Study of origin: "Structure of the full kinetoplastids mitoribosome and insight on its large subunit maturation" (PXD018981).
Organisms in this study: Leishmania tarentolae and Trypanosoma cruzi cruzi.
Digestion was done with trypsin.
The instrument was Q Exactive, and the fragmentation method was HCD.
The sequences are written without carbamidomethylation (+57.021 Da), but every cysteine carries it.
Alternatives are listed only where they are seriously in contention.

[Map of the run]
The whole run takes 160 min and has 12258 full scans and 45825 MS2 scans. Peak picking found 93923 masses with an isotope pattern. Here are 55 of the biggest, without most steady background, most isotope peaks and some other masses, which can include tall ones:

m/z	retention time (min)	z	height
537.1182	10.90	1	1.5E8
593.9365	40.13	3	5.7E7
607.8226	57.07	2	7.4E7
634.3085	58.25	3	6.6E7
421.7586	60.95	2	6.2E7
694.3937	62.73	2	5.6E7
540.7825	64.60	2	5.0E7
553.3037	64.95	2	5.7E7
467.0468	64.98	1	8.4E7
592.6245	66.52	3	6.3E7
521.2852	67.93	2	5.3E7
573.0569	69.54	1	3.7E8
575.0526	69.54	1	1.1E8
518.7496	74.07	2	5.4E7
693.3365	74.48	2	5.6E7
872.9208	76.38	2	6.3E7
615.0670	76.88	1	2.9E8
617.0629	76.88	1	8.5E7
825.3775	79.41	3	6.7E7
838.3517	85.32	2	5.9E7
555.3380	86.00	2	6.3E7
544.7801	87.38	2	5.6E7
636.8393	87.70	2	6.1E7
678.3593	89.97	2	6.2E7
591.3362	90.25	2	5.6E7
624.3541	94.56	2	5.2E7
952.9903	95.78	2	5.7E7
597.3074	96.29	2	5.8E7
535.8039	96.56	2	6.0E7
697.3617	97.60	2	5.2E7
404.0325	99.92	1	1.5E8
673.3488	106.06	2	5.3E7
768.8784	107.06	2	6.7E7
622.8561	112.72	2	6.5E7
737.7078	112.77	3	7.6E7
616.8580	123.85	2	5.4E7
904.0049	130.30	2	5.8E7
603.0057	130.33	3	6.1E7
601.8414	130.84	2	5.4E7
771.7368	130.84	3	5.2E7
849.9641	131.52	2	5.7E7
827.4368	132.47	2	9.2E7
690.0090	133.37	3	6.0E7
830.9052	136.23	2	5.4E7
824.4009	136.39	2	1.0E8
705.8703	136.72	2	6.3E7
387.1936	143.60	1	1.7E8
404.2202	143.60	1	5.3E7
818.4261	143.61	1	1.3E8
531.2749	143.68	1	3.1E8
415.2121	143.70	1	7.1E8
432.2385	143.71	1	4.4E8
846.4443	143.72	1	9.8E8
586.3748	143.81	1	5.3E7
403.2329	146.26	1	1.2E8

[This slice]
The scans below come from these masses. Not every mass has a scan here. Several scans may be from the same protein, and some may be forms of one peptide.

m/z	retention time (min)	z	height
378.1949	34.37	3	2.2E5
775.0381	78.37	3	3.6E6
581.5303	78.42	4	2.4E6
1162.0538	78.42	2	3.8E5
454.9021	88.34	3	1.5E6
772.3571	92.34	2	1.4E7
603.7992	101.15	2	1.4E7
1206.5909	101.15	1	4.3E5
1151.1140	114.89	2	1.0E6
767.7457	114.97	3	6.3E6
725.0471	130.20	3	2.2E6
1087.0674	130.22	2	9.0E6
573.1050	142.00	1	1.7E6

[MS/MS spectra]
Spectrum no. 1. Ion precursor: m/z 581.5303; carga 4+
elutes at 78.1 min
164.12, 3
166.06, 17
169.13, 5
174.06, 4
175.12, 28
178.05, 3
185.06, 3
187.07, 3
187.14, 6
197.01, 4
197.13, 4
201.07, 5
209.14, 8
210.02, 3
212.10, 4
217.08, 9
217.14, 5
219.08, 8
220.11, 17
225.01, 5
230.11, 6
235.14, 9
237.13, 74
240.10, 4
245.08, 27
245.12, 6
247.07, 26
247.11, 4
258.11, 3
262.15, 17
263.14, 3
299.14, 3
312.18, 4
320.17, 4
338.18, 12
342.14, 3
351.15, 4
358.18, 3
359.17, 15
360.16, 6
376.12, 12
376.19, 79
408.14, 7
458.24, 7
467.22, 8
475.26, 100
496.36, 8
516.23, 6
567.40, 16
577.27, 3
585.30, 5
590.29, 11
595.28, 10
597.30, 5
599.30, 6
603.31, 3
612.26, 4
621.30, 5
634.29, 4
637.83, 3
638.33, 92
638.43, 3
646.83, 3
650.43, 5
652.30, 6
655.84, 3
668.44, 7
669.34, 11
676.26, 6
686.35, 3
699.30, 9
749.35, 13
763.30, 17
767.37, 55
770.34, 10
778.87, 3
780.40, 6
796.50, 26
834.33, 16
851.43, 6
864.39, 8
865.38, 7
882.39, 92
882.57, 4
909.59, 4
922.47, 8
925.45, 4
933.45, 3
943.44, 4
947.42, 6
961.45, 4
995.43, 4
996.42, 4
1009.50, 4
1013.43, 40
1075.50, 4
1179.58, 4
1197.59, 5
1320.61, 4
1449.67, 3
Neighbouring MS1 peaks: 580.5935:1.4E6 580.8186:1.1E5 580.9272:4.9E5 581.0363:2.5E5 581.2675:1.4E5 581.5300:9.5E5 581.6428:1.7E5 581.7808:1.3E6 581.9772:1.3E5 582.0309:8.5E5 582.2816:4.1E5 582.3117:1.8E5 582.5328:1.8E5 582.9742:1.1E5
Proposed sequence: VHTEQGKAASSTIMDEYVNSR (99%)
Source protein: Uncharacterized protein (LtaPh_3634500, A0A640KUI5)
Annotation: 175.12 [y1], 209.14 [a2], 212.10 [int AAS-H2O], 217.08 [int DE-CO], 219.08 [int MD-CO], 230.11 [int AAS], 235.14 [int YV-CO], 237.13 [b2], 240.10 [int EQ-H2O], 245.08 [int DE], 245.12 [y2-NH3], 247.07 [int MD], 258.11 [int EQ], 262.15 [y2], 263.14 [int YV], 320.17 [b3-H2O], 338.18 [b3], 358.18 [y3-H2O], 359.17 [y3-NH3], 360.16 [int IMD], 376.19 [y3], 408.14 [int DEY], 458.24 [y4-NH3], 467.22 [b4], 475.26 [y4], 577.27 [p-NH3 4+], 590.29 [b12-H2O 2+], 595.28 [b5], 599.30 [b12 2+], 621.30 [y5-NH3], 634.29 [b6-H2O], 638.33 [y5], 646.83 [b13-H2O 2+], 652.30 [b6], 655.84 [b13 2+], 749.35 [y6-H2O], 767.37 [y6], 778.87 [b15 2+], 780.40 [b7], 851.43 [b8], 864.39 [y7-H2O], 882.39 [y7], 922.47 [b9], 995.43 [y8-H2O], 1009.50 [b10], 1013.43 [y8], 1179.58 [b12-H2O], 1197.59 [b12]

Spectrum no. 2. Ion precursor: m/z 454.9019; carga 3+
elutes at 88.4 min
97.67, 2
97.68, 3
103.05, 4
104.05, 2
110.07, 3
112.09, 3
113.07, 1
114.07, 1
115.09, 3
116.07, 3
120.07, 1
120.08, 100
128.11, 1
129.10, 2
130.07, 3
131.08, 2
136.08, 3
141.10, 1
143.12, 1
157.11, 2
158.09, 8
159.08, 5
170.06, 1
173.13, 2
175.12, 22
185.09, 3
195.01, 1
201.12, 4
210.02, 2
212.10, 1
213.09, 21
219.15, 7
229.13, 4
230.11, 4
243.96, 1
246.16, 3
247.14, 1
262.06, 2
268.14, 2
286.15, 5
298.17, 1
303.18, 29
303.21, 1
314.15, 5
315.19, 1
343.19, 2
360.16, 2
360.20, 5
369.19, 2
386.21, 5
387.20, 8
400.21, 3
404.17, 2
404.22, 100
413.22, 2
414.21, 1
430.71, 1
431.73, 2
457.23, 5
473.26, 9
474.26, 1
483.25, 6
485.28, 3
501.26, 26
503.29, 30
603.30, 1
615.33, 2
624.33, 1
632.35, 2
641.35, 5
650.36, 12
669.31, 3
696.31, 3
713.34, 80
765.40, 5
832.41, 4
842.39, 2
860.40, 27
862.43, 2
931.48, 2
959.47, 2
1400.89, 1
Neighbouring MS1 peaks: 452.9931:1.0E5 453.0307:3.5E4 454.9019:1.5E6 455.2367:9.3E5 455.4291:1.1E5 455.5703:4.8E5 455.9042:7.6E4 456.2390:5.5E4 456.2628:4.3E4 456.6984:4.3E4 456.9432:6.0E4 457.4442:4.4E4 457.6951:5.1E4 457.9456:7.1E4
Proposed sequence: RWGTPDFVTGAR (99%)
Source protein: Uncharacterized protein (LtaPh_3634500, A0A640KUI5)
Annotation: 112.09 [Imm-R-NH3], 120.08 [Imm-F], 131.08 [int GT-CO], 157.11 [y1-H2O], 158.09 [y1-NH3], 159.08 [int GT], 173.13 [int VT-CO], 175.12 [y1], 185.09 [int PD-CO], 201.12 [int VT], 212.10 [int TGA-H2O], 213.09 [int PD], 219.15 [int FV-CO], 229.13 [y2-NH3], 230.11 [int TGA], 246.16 [y2], 247.14 [int FV], 286.15 [y3-NH3], 303.18 [y3], 315.19 [a2], 343.19 [b2], 360.16 [int PDF], 386.21 [y4-H2O], 387.20 [y4-NH3], 400.21 [b3], 404.22 [y4], 431.73 [y8 2+], 473.26 [a4], 483.25 [b4-H2O], 485.28 [y5-H2O], 501.26 [b4], 503.29 [y5], 632.35 [y6-H2O], 650.36 [y6], 696.31 [b6-NH3], 713.34 [b6], 765.40 [y7], 832.41 [a7], 842.39 [b7-H2O], 860.40 [b7], 931.48 [a8], 959.47 [b8]

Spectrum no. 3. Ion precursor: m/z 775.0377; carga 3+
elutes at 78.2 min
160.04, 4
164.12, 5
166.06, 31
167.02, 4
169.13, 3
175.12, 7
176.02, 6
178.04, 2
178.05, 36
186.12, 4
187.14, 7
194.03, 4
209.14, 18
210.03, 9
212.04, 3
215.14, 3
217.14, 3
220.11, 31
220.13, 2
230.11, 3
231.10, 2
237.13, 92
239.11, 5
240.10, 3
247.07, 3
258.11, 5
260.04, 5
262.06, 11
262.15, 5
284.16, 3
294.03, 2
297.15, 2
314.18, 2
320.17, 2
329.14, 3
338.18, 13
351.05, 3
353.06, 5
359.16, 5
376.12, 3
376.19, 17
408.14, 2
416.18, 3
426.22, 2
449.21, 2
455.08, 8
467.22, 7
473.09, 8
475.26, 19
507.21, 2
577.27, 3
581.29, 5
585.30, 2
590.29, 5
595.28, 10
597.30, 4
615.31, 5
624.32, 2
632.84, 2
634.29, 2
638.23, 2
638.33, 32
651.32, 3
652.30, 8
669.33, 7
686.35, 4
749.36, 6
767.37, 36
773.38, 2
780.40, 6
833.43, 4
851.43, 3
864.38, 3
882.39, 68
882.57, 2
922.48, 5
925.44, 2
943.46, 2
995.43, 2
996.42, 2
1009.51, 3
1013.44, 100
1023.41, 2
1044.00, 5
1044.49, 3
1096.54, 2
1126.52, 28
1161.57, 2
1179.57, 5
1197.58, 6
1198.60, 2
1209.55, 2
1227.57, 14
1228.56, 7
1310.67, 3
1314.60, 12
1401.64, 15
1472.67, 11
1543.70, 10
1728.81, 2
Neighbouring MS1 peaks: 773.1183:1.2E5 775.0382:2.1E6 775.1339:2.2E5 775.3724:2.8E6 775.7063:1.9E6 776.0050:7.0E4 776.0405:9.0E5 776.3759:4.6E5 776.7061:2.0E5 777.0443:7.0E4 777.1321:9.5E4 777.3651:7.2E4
The same neutral mass as scan 1, at another charge and at about the same time. The peaks in common include that scan's y1, y2, y3, y4, y5, y6, y7 and y8.
Proposed sequence: VHTEQGKAASSTIMDEYVNSR (99%)
Source protein: Uncharacterized protein (LtaPh_3634500, A0A640KUI5)
Annotation: 175.12 [y1], 186.12 [int GK], 187.14 [int TI-CO], 209.14 [a2], 215.14 [int TI], 230.11 [int AAS], 231.10 [int TE], 237.13 [b2], 239.11 [int HT], 240.10 [int EQ-H2O], 247.07 [int MD], 258.11 [int EQ], 262.15 [y2], 314.18 [int QGK], 320.17 [b3-H2O], 338.18 [b3], 376.12 [int MDE], 376.19 [y3], 408.14 [int DEY], 416.18 [int TEQG], 426.22 [b8 2+], 449.21 [b4-H2O], 467.22 [b4], 475.26 [y4], 507.21 [int DEYV], 577.27 [b5-H2O], 590.29 [b12-H2O 2+], 595.28 [b5], 634.29 [b6-H2O], 638.33 [y5], 652.30 [b6], 749.36 [y6-H2O], 767.37 [y6], 780.40 [b7], 833.43 [b8-H2O], 851.43 [b8], 864.38 [y7-H2O], 882.39 [y7], 922.48 [b9], 995.43 [y8-H2O], 1009.51 [b10], 1013.44 [y8], 1044.00 [y19 2+], 1096.54 [b11], 1126.52 [y9], 1179.57 [b12-H2O], 1197.58 [b12], 1209.55 [y10-H2O], 1227.57 [y10], 1310.67 [b13], 1314.60 [y11], 1401.64 [y12], 1472.67 [y13], 1543.70 [y14], 1728.81 [y16]

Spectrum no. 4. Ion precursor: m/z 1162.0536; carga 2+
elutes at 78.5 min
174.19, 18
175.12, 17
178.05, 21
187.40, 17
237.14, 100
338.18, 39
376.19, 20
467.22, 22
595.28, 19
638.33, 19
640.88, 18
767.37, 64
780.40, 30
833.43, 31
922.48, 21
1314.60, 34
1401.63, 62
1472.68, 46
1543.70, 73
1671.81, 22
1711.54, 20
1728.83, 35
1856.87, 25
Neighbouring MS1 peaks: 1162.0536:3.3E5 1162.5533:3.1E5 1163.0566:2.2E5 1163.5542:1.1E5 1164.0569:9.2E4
Same neutral mass as scan 1, in a different charge state and at about the same time. The peaks in common include scan 1's b4, b5, b7, b9, y1, y3, y5 and y6.
Proposed sequence: VHTEQGKAASSTIMDEYVNSR (99%)
Source protein: Uncharacterized protein (LtaPh_3634500, A0A640KUI5)
Annotation: 175.12 [y1], 237.14 [b2], 338.18 [b3], 376.19 [y3], 467.22 [b4], 595.28 [b5], 638.33 [y5], 767.37 [y6], 780.40 [b7], 833.43 [b8-H2O], 922.48 [b9], 1314.60 [y11], 1401.63 [y12], 1472.68 [y13], 1543.70 [y14], 1671.81 [y15], 1728.83 [y16], 1856.87 [y17]

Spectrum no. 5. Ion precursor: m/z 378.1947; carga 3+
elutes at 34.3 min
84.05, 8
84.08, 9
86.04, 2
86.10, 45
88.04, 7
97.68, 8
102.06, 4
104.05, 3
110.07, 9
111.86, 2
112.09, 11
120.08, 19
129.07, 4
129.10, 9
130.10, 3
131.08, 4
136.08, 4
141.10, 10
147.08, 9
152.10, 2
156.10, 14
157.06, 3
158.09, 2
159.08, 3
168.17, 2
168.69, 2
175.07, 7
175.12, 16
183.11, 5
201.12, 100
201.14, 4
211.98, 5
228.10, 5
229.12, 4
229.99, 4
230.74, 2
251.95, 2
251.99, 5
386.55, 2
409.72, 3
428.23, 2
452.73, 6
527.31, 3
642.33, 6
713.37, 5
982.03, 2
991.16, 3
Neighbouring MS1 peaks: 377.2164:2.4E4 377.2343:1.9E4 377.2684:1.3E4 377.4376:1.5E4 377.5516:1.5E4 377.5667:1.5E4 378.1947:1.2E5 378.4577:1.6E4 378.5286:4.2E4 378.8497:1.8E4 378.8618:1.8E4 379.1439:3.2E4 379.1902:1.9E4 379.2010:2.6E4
Proposed sequence: no reliable match

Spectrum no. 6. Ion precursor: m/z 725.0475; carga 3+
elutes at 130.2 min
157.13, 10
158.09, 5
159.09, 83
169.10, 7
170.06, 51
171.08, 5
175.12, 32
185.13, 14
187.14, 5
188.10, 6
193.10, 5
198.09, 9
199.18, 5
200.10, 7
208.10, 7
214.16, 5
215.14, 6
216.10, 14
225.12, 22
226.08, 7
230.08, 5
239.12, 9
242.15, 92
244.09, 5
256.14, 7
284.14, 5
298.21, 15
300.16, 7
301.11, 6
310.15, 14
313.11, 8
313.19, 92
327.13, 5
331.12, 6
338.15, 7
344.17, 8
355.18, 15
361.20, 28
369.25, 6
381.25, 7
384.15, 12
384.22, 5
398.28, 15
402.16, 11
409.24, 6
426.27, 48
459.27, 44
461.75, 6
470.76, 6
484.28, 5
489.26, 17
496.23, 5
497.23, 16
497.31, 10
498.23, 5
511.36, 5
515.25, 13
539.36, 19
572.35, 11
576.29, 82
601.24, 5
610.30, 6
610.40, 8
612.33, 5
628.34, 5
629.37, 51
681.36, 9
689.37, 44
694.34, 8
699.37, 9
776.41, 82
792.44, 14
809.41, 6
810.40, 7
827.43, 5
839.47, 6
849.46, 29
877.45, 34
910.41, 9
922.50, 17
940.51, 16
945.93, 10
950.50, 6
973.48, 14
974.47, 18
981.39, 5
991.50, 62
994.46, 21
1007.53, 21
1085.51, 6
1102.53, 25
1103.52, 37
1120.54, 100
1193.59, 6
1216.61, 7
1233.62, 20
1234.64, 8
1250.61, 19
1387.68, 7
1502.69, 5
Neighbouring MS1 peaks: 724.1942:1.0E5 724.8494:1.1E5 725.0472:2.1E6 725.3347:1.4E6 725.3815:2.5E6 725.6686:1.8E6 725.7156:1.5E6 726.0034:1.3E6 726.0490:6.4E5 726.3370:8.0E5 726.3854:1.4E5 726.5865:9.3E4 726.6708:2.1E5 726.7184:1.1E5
Proposed sequence: IQAIIADNTIENTSLSQWR (99%)
Source protein: Uncharacterized protein (LtaPh_3634500, A0A640KUI5)
Annotation: 157.13 [int AI-CO], 158.09 [y1-NH3], 159.09 [Imm-W], 175.12 [y1], 185.13 [int AI], 187.14 [int TI-CO], 188.10 [int NT-CO], 198.09 [int NT-H2O], 200.10 [int QA], 214.16 [a2], 215.14 [int TI], 216.10 [int NT], 225.12 [b2-NH3], 226.08 [int EN-H2O], 230.08 [int DN], 242.15 [b2], 244.09 [int EN], 298.21 [int AII], 300.16 [int IAD], 301.11 [int ADN], 313.11 [int DNT-H2O], 313.19 [b3], 331.12 [int DNT], 344.17 [y2-NH3], 361.20 [y2], 369.25 [int AIIA], 398.28 [a4], 402.16 [int ADNT], 409.24 [b4-NH3], 426.27 [b4], 489.26 [y3], 511.36 [a5], 539.36 [b5], 576.29 [y4], 689.37 [y5], 776.41 [y6], 877.45 [y7], 922.50 [b9-H2O], 940.51 [b9], 973.48 [y8-H2O], 974.47 [y8-NH3], 991.50 [y8], 1102.53 [y9-H2O], 1103.52 [y9-NH3], 1120.54 [y9], 1233.62 [y10]
Probably mixed in: WPAWMDHGADGTGYGIGLNR/3 at m/z 725.34, with 284.14 [b2], 355.18 [b3], 459.27 [y4], 572.35 [y5], 629.37 [y6], 792.44 [y7], 849.46 [y8], 950.50 [y9], 1007.53 [y10], 1193.59 [y12], 1250.61 [y13], 1387.68 [y14], 1502.69 [y15]

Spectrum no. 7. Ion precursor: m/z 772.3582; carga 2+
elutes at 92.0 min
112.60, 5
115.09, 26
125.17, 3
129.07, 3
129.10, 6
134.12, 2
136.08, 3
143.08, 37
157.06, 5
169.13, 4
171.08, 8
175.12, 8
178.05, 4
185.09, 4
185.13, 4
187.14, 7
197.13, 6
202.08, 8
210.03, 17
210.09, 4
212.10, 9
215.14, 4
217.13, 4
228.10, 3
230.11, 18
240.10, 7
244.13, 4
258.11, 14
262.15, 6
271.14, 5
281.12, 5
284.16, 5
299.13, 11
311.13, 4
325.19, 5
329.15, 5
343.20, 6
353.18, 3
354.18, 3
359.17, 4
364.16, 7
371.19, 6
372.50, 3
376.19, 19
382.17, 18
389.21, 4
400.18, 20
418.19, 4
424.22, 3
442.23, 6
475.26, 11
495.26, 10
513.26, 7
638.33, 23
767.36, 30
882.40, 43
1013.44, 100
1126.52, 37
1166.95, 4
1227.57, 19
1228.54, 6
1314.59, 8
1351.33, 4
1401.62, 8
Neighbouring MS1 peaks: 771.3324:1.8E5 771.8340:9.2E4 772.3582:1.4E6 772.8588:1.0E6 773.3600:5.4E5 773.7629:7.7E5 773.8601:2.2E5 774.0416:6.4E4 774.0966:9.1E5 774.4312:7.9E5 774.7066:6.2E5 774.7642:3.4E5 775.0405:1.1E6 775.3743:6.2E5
Relative to scan 3, this peptide measures about 779.39 Da lighter. Recurring here: scan 3's y5, y6, y7, y8, y9, y10, y11 and y12. Shifted by that mass: scan 3's b10 to 230.11 (b3 here), b12 to 418.19 (b5 here).
Proposed sequence: AASSTIMDEYVNSR (99%)
Source protein: Uncharacterized protein (LtaPh_3634500, A0A640KUI5)
Annotation: 115.09 [a2], 136.08 [Imm-Y], 143.08 [b2], 175.12 [y1], 187.14 [int TI-CO], 197.13 [int TI-H2O], 202.08 [int NS], 212.10 [b3-H2O], 215.14 [int TI], 230.11 [b3], 262.15 [y2], 299.13 [b4-H2O], 359.17 [y3-NH3], 376.19 [y3], 400.18 [b5-H2O], 418.19 [b5], 475.26 [y4], 513.26 [b6-H2O], 638.33 [y5], 767.36 [y6], 882.40 [y7], 1013.44 [y8], 1126.52 [y9], 1227.57 [y10], 1314.59 [y11], 1401.62 [y12]

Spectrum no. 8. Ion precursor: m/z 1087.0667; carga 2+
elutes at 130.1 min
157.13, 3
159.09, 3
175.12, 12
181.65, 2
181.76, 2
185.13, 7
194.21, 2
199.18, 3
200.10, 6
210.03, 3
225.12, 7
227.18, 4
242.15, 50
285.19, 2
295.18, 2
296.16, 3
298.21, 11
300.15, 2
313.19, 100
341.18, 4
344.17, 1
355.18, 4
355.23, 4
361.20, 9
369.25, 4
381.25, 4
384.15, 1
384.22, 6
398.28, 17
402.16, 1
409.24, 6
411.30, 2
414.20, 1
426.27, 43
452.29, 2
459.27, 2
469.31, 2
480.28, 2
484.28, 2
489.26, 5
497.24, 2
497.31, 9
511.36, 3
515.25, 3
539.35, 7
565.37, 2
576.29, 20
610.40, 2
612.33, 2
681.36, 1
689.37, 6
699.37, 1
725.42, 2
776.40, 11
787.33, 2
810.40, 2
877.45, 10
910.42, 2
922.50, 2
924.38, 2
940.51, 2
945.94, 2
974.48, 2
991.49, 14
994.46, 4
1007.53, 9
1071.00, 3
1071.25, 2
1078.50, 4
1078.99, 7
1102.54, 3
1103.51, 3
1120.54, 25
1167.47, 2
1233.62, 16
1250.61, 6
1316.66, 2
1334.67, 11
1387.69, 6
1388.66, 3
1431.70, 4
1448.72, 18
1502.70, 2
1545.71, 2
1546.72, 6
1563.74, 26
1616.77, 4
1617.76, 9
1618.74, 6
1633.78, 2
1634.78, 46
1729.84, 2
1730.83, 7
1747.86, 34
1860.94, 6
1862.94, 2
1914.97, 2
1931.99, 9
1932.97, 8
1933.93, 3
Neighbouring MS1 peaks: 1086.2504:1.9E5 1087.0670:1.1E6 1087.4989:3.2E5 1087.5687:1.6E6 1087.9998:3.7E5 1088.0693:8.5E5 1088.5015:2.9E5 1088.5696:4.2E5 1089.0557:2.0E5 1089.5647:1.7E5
The same neutral mass as scan 6, in a different charge state and at about the same time. Recurring here: scan 6's y3, y4, y5, y6, y7, y8, y9 and y10.
Proposed sequence: IQAIIADNTIENTSLSQWR (99%)
Source protein: Uncharacterized protein (LtaPh_3634500, A0A640KUI5)
Annotation: 157.13 [int AI-CO], 159.09 [Imm-W], 175.12 [y1], 185.13 [int AI], 199.18 [int II-CO], 200.10 [int QA], 225.12 [b2-NH3], 227.18 [int II], 242.15 [b2], 285.19 [a3], 295.18 [b3-H2O], 296.16 [b3-NH3], 298.21 [int AII], 300.15 [int IAD], 313.19 [b3], 344.17 [y2-NH3], 361.20 [y2], 369.25 [int AIIA], 398.28 [a4], 402.16 [int ADNT], 409.24 [b4-NH3], 414.20 [int IADN], 426.27 [b4], 489.26 [y3], 511.36 [a5], 539.35 [b5], 576.29 [y4], 610.40 [b6], 689.37 [y5], 725.42 [b7], 776.40 [y6], 877.45 [y7], 922.50 [b9-H2O], 940.51 [b9], 974.48 [y8-NH3], 991.49 [y8], 1102.54 [y9-H2O], 1103.51 [y9-NH3], 1120.54 [y9], 1233.62 [y10], 1316.66 [y11-H2O], 1334.67 [y11], 1448.72 [y12], 1546.72 [y13-NH3], 1563.74 [y13], 1616.77 [y14-H2O], 1617.76 [y14-NH3], 1634.78 [y14], 1729.84 [y15-H2O], 1730.83 [y15-NH3], 1747.86 [y15], 1860.94 [y16], 1914.97 [y17-NH3], 1931.99 [y17]

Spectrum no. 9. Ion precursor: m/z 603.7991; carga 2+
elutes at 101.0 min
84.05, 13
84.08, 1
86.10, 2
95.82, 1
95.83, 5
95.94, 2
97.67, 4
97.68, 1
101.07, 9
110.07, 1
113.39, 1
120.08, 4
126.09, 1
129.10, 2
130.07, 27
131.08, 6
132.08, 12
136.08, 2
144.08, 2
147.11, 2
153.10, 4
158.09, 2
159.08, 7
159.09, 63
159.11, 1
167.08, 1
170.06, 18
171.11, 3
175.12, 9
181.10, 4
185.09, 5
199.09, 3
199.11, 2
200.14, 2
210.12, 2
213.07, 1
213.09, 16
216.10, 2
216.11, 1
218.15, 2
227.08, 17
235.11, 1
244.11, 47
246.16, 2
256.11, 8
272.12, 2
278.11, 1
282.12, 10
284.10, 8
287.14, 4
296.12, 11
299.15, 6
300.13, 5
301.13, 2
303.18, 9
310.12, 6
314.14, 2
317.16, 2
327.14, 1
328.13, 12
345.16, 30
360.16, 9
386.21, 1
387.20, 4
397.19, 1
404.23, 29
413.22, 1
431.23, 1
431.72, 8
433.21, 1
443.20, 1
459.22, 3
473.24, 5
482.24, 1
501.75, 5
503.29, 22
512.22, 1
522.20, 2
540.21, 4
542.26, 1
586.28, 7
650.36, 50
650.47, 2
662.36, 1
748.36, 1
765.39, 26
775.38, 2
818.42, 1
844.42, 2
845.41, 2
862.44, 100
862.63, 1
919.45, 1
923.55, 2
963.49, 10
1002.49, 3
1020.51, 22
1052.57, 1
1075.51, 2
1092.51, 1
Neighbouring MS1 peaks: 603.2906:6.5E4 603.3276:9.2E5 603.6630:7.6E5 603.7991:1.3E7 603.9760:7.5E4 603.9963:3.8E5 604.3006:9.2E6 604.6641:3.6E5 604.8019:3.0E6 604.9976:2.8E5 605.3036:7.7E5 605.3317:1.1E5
Compared with scan 2, this peptide measures about 156.10 Da lighter. The peaks in common include that scan's y1, y2, y3, y4, y5, y6, y7 and y8 2+. Moved by the same mass: that scan's b3 to 244.11 (b2 here), b4 to 345.16 (b3 here).
Proposed sequence: WGTPDFVTGAR (99%)
Source protein: Uncharacterized protein (LtaPh_3634500, A0A640KUI5)
Annotation: 120.08 [Imm-F], 131.08 [int GT-CO], 158.09 [y1-NH3], 159.08 [int GT], 159.09 [Imm-W], 171.11 [int TP-CO], 175.12 [y1], 181.10 [int TP-H2O], 185.09 [int PD-CO], 199.11 [int TP], 213.09 [int PD], 216.11 [a2], 244.11 [b2], 246.16 [y2], 296.12 [int TPD-H2O], 303.18 [y3], 314.14 [int TPD], 317.16 [a3], 327.14 [b3-H2O], 345.16 [b3], 360.16 [int PDF], 387.20 [y4-NH3], 404.23 [y4], 431.72 [y8 2+], 459.22 [int PDFV], 473.24 [y9-H2O 2+], 482.24 [y9 2+], 501.75 [y10-H2O 2+], 503.29 [y5], 650.36 [y6], 748.36 [y7-NH3], 765.39 [y7], 845.41 [y8-NH3], 862.44 [y8], 963.49 [y9], 1002.49 [y10-H2O], 1020.51 [y10]

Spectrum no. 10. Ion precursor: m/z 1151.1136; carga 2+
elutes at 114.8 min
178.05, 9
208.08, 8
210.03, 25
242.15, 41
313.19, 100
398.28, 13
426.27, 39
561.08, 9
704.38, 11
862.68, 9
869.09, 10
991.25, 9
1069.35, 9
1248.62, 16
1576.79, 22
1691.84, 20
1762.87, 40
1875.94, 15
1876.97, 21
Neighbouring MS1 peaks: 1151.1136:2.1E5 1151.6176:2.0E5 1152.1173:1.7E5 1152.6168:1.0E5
Relative to scan 6, the neutral mass is about 128.09 Da heavier. The peaks in common include that scan's b2, b3 and b4. Shifted by that mass: scan 6's y4 to 704.38 (y5 here), y9 to 1248.62 (y10 here).
Proposed sequence: IQAIIADNTIENTSLSQWRK (90%)
Source protein: Uncharacterized protein (LtaPh_3634500, A0A640KUI5)
Annotation: 242.15 [b2], 313.19 [b3], 398.28 [a4], 426.27 [b4], 704.38 [y5], 1248.62 [y10], 1576.79 [y13], 1691.84 [y14], 1762.87 [y15], 1875.94 [y16]

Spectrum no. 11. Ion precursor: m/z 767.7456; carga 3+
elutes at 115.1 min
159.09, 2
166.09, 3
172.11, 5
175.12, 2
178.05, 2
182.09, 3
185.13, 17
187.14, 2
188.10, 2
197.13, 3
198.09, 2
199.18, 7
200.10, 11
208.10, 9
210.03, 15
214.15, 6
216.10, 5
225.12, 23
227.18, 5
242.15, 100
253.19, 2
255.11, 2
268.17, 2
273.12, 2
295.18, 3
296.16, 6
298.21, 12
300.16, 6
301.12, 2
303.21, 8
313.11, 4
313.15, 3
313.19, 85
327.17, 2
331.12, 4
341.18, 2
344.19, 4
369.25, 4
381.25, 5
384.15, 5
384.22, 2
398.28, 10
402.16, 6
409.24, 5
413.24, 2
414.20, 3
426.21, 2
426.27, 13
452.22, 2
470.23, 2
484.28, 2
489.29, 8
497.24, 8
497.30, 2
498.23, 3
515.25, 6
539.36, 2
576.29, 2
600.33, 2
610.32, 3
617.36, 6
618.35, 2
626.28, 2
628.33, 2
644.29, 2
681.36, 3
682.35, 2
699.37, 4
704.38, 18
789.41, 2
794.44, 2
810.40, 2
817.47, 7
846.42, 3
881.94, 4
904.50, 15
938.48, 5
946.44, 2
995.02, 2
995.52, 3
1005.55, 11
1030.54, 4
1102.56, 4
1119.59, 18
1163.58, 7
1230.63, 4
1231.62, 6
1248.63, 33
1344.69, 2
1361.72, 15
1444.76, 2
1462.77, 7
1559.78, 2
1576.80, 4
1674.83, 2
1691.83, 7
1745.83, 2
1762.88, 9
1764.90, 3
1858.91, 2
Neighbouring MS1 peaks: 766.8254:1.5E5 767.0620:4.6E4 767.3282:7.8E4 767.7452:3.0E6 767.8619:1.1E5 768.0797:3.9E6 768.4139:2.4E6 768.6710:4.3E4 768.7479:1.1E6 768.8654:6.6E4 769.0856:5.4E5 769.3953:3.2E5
The same neutral mass as scan 10, at another charge and at about the same time. The peaks in common include that scan's b2, b3, b4, y5, y10, y13, y14 and y15.
Proposed sequence: IQAIIADNTIENTSLSQWRK (99%)
Source protein: Uncharacterized protein (LtaPh_3634500, A0A640KUI5)
Annotation: 159.09 [Imm-W], 172.11 [int QA-CO], 185.13 [int AI], 188.10 [int NT-CO], 198.09 [int NT-H2O], 199.18 [int II-CO], 200.10 [int QA], 214.15 [a2], 216.10 [int NT], 225.12 [b2-NH3], 227.18 [int II], 242.15 [b2], 295.18 [b3-H2O], 296.16 [b3-NH3], 298.21 [int AII], 300.16 [int IAD], 301.12 [int ADN], 303.21 [y2], 313.11 [int DNT-H2O], 313.19 [b3], 331.12 [int DNT], 369.25 [int AIIA], 398.28 [a4], 402.16 [int ADNT], 413.24 [int IIAD], 414.20 [int IADN], 426.27 [b4], 489.29 [y3], 539.36 [b5], 617.36 [y4], 681.36 [y11 2+], 704.38 [y5], 817.47 [y6], 846.42 [y14 2+], 881.94 [y15 2+], 904.50 [y7], 938.48 [y16 2+], 995.02 [y17 2+], 995.52 [y17 2+ 13C], 1005.55 [y8], 1030.54 [y18 2+], 1102.56 [y9-NH3], 1119.59 [y9], 1230.63 [y10-H2O], 1231.62 [y10-NH3], 1248.63 [y10], 1344.69 [y11-NH3], 1361.72 [y11], 1444.76 [y12-H2O], 1462.77 [y12], 1559.78 [y13-NH3], 1576.80 [y13], 1691.83 [y14], 1745.83 [y15-NH3], 1762.88 [y15]

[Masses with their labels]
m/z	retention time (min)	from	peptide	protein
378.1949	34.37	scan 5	unlabelled	-
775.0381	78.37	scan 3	VHTEQGKAASSTIMDEYVNSR	Uncharacterized protein (A0A640KUI5)
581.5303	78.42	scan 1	VHTEQGKAASSTIMDEYVNSR	Uncharacterized protein (A0A640KUI5)
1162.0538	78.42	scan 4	VHTEQGKAASSTIMDEYVNSR	Uncharacterized protein (A0A640KUI5)
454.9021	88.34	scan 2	RWGTPDFVTGAR	Uncharacterized protein (A0A640KUI5)
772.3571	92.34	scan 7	AASSTIMDEYVNSR	Uncharacterized protein (A0A640KUI5)
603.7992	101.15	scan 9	WGTPDFVTGAR	Uncharacterized protein (A0A640KUI5)
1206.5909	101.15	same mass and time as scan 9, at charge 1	WGTPDFVTGAR	Uncharacterized protein (A0A640KUI5)
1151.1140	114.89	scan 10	IQAIIADNTIENTSLSQWRK	Uncharacterized protein (A0A640KUI5)
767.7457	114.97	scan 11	IQAIIADNTIENTSLSQWRK	Uncharacterized protein (A0A640KUI5)
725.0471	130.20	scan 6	IQAIIADNTIENTSLSQWR	Uncharacterized protein (A0A640KUI5)
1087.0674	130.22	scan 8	IQAIIADNTIENTSLSQWR	Uncharacterized protein (A0A640KUI5)
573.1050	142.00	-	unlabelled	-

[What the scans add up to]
- Scans 1, 2, 3, 4, 6, 7, 8, 9, 10 and 11: 6 peptides of Uncharacterized protein (LtaPh_3634500, A0A640KUI5). These scans cover residues 122-162 and 178-189 of its 195 residues.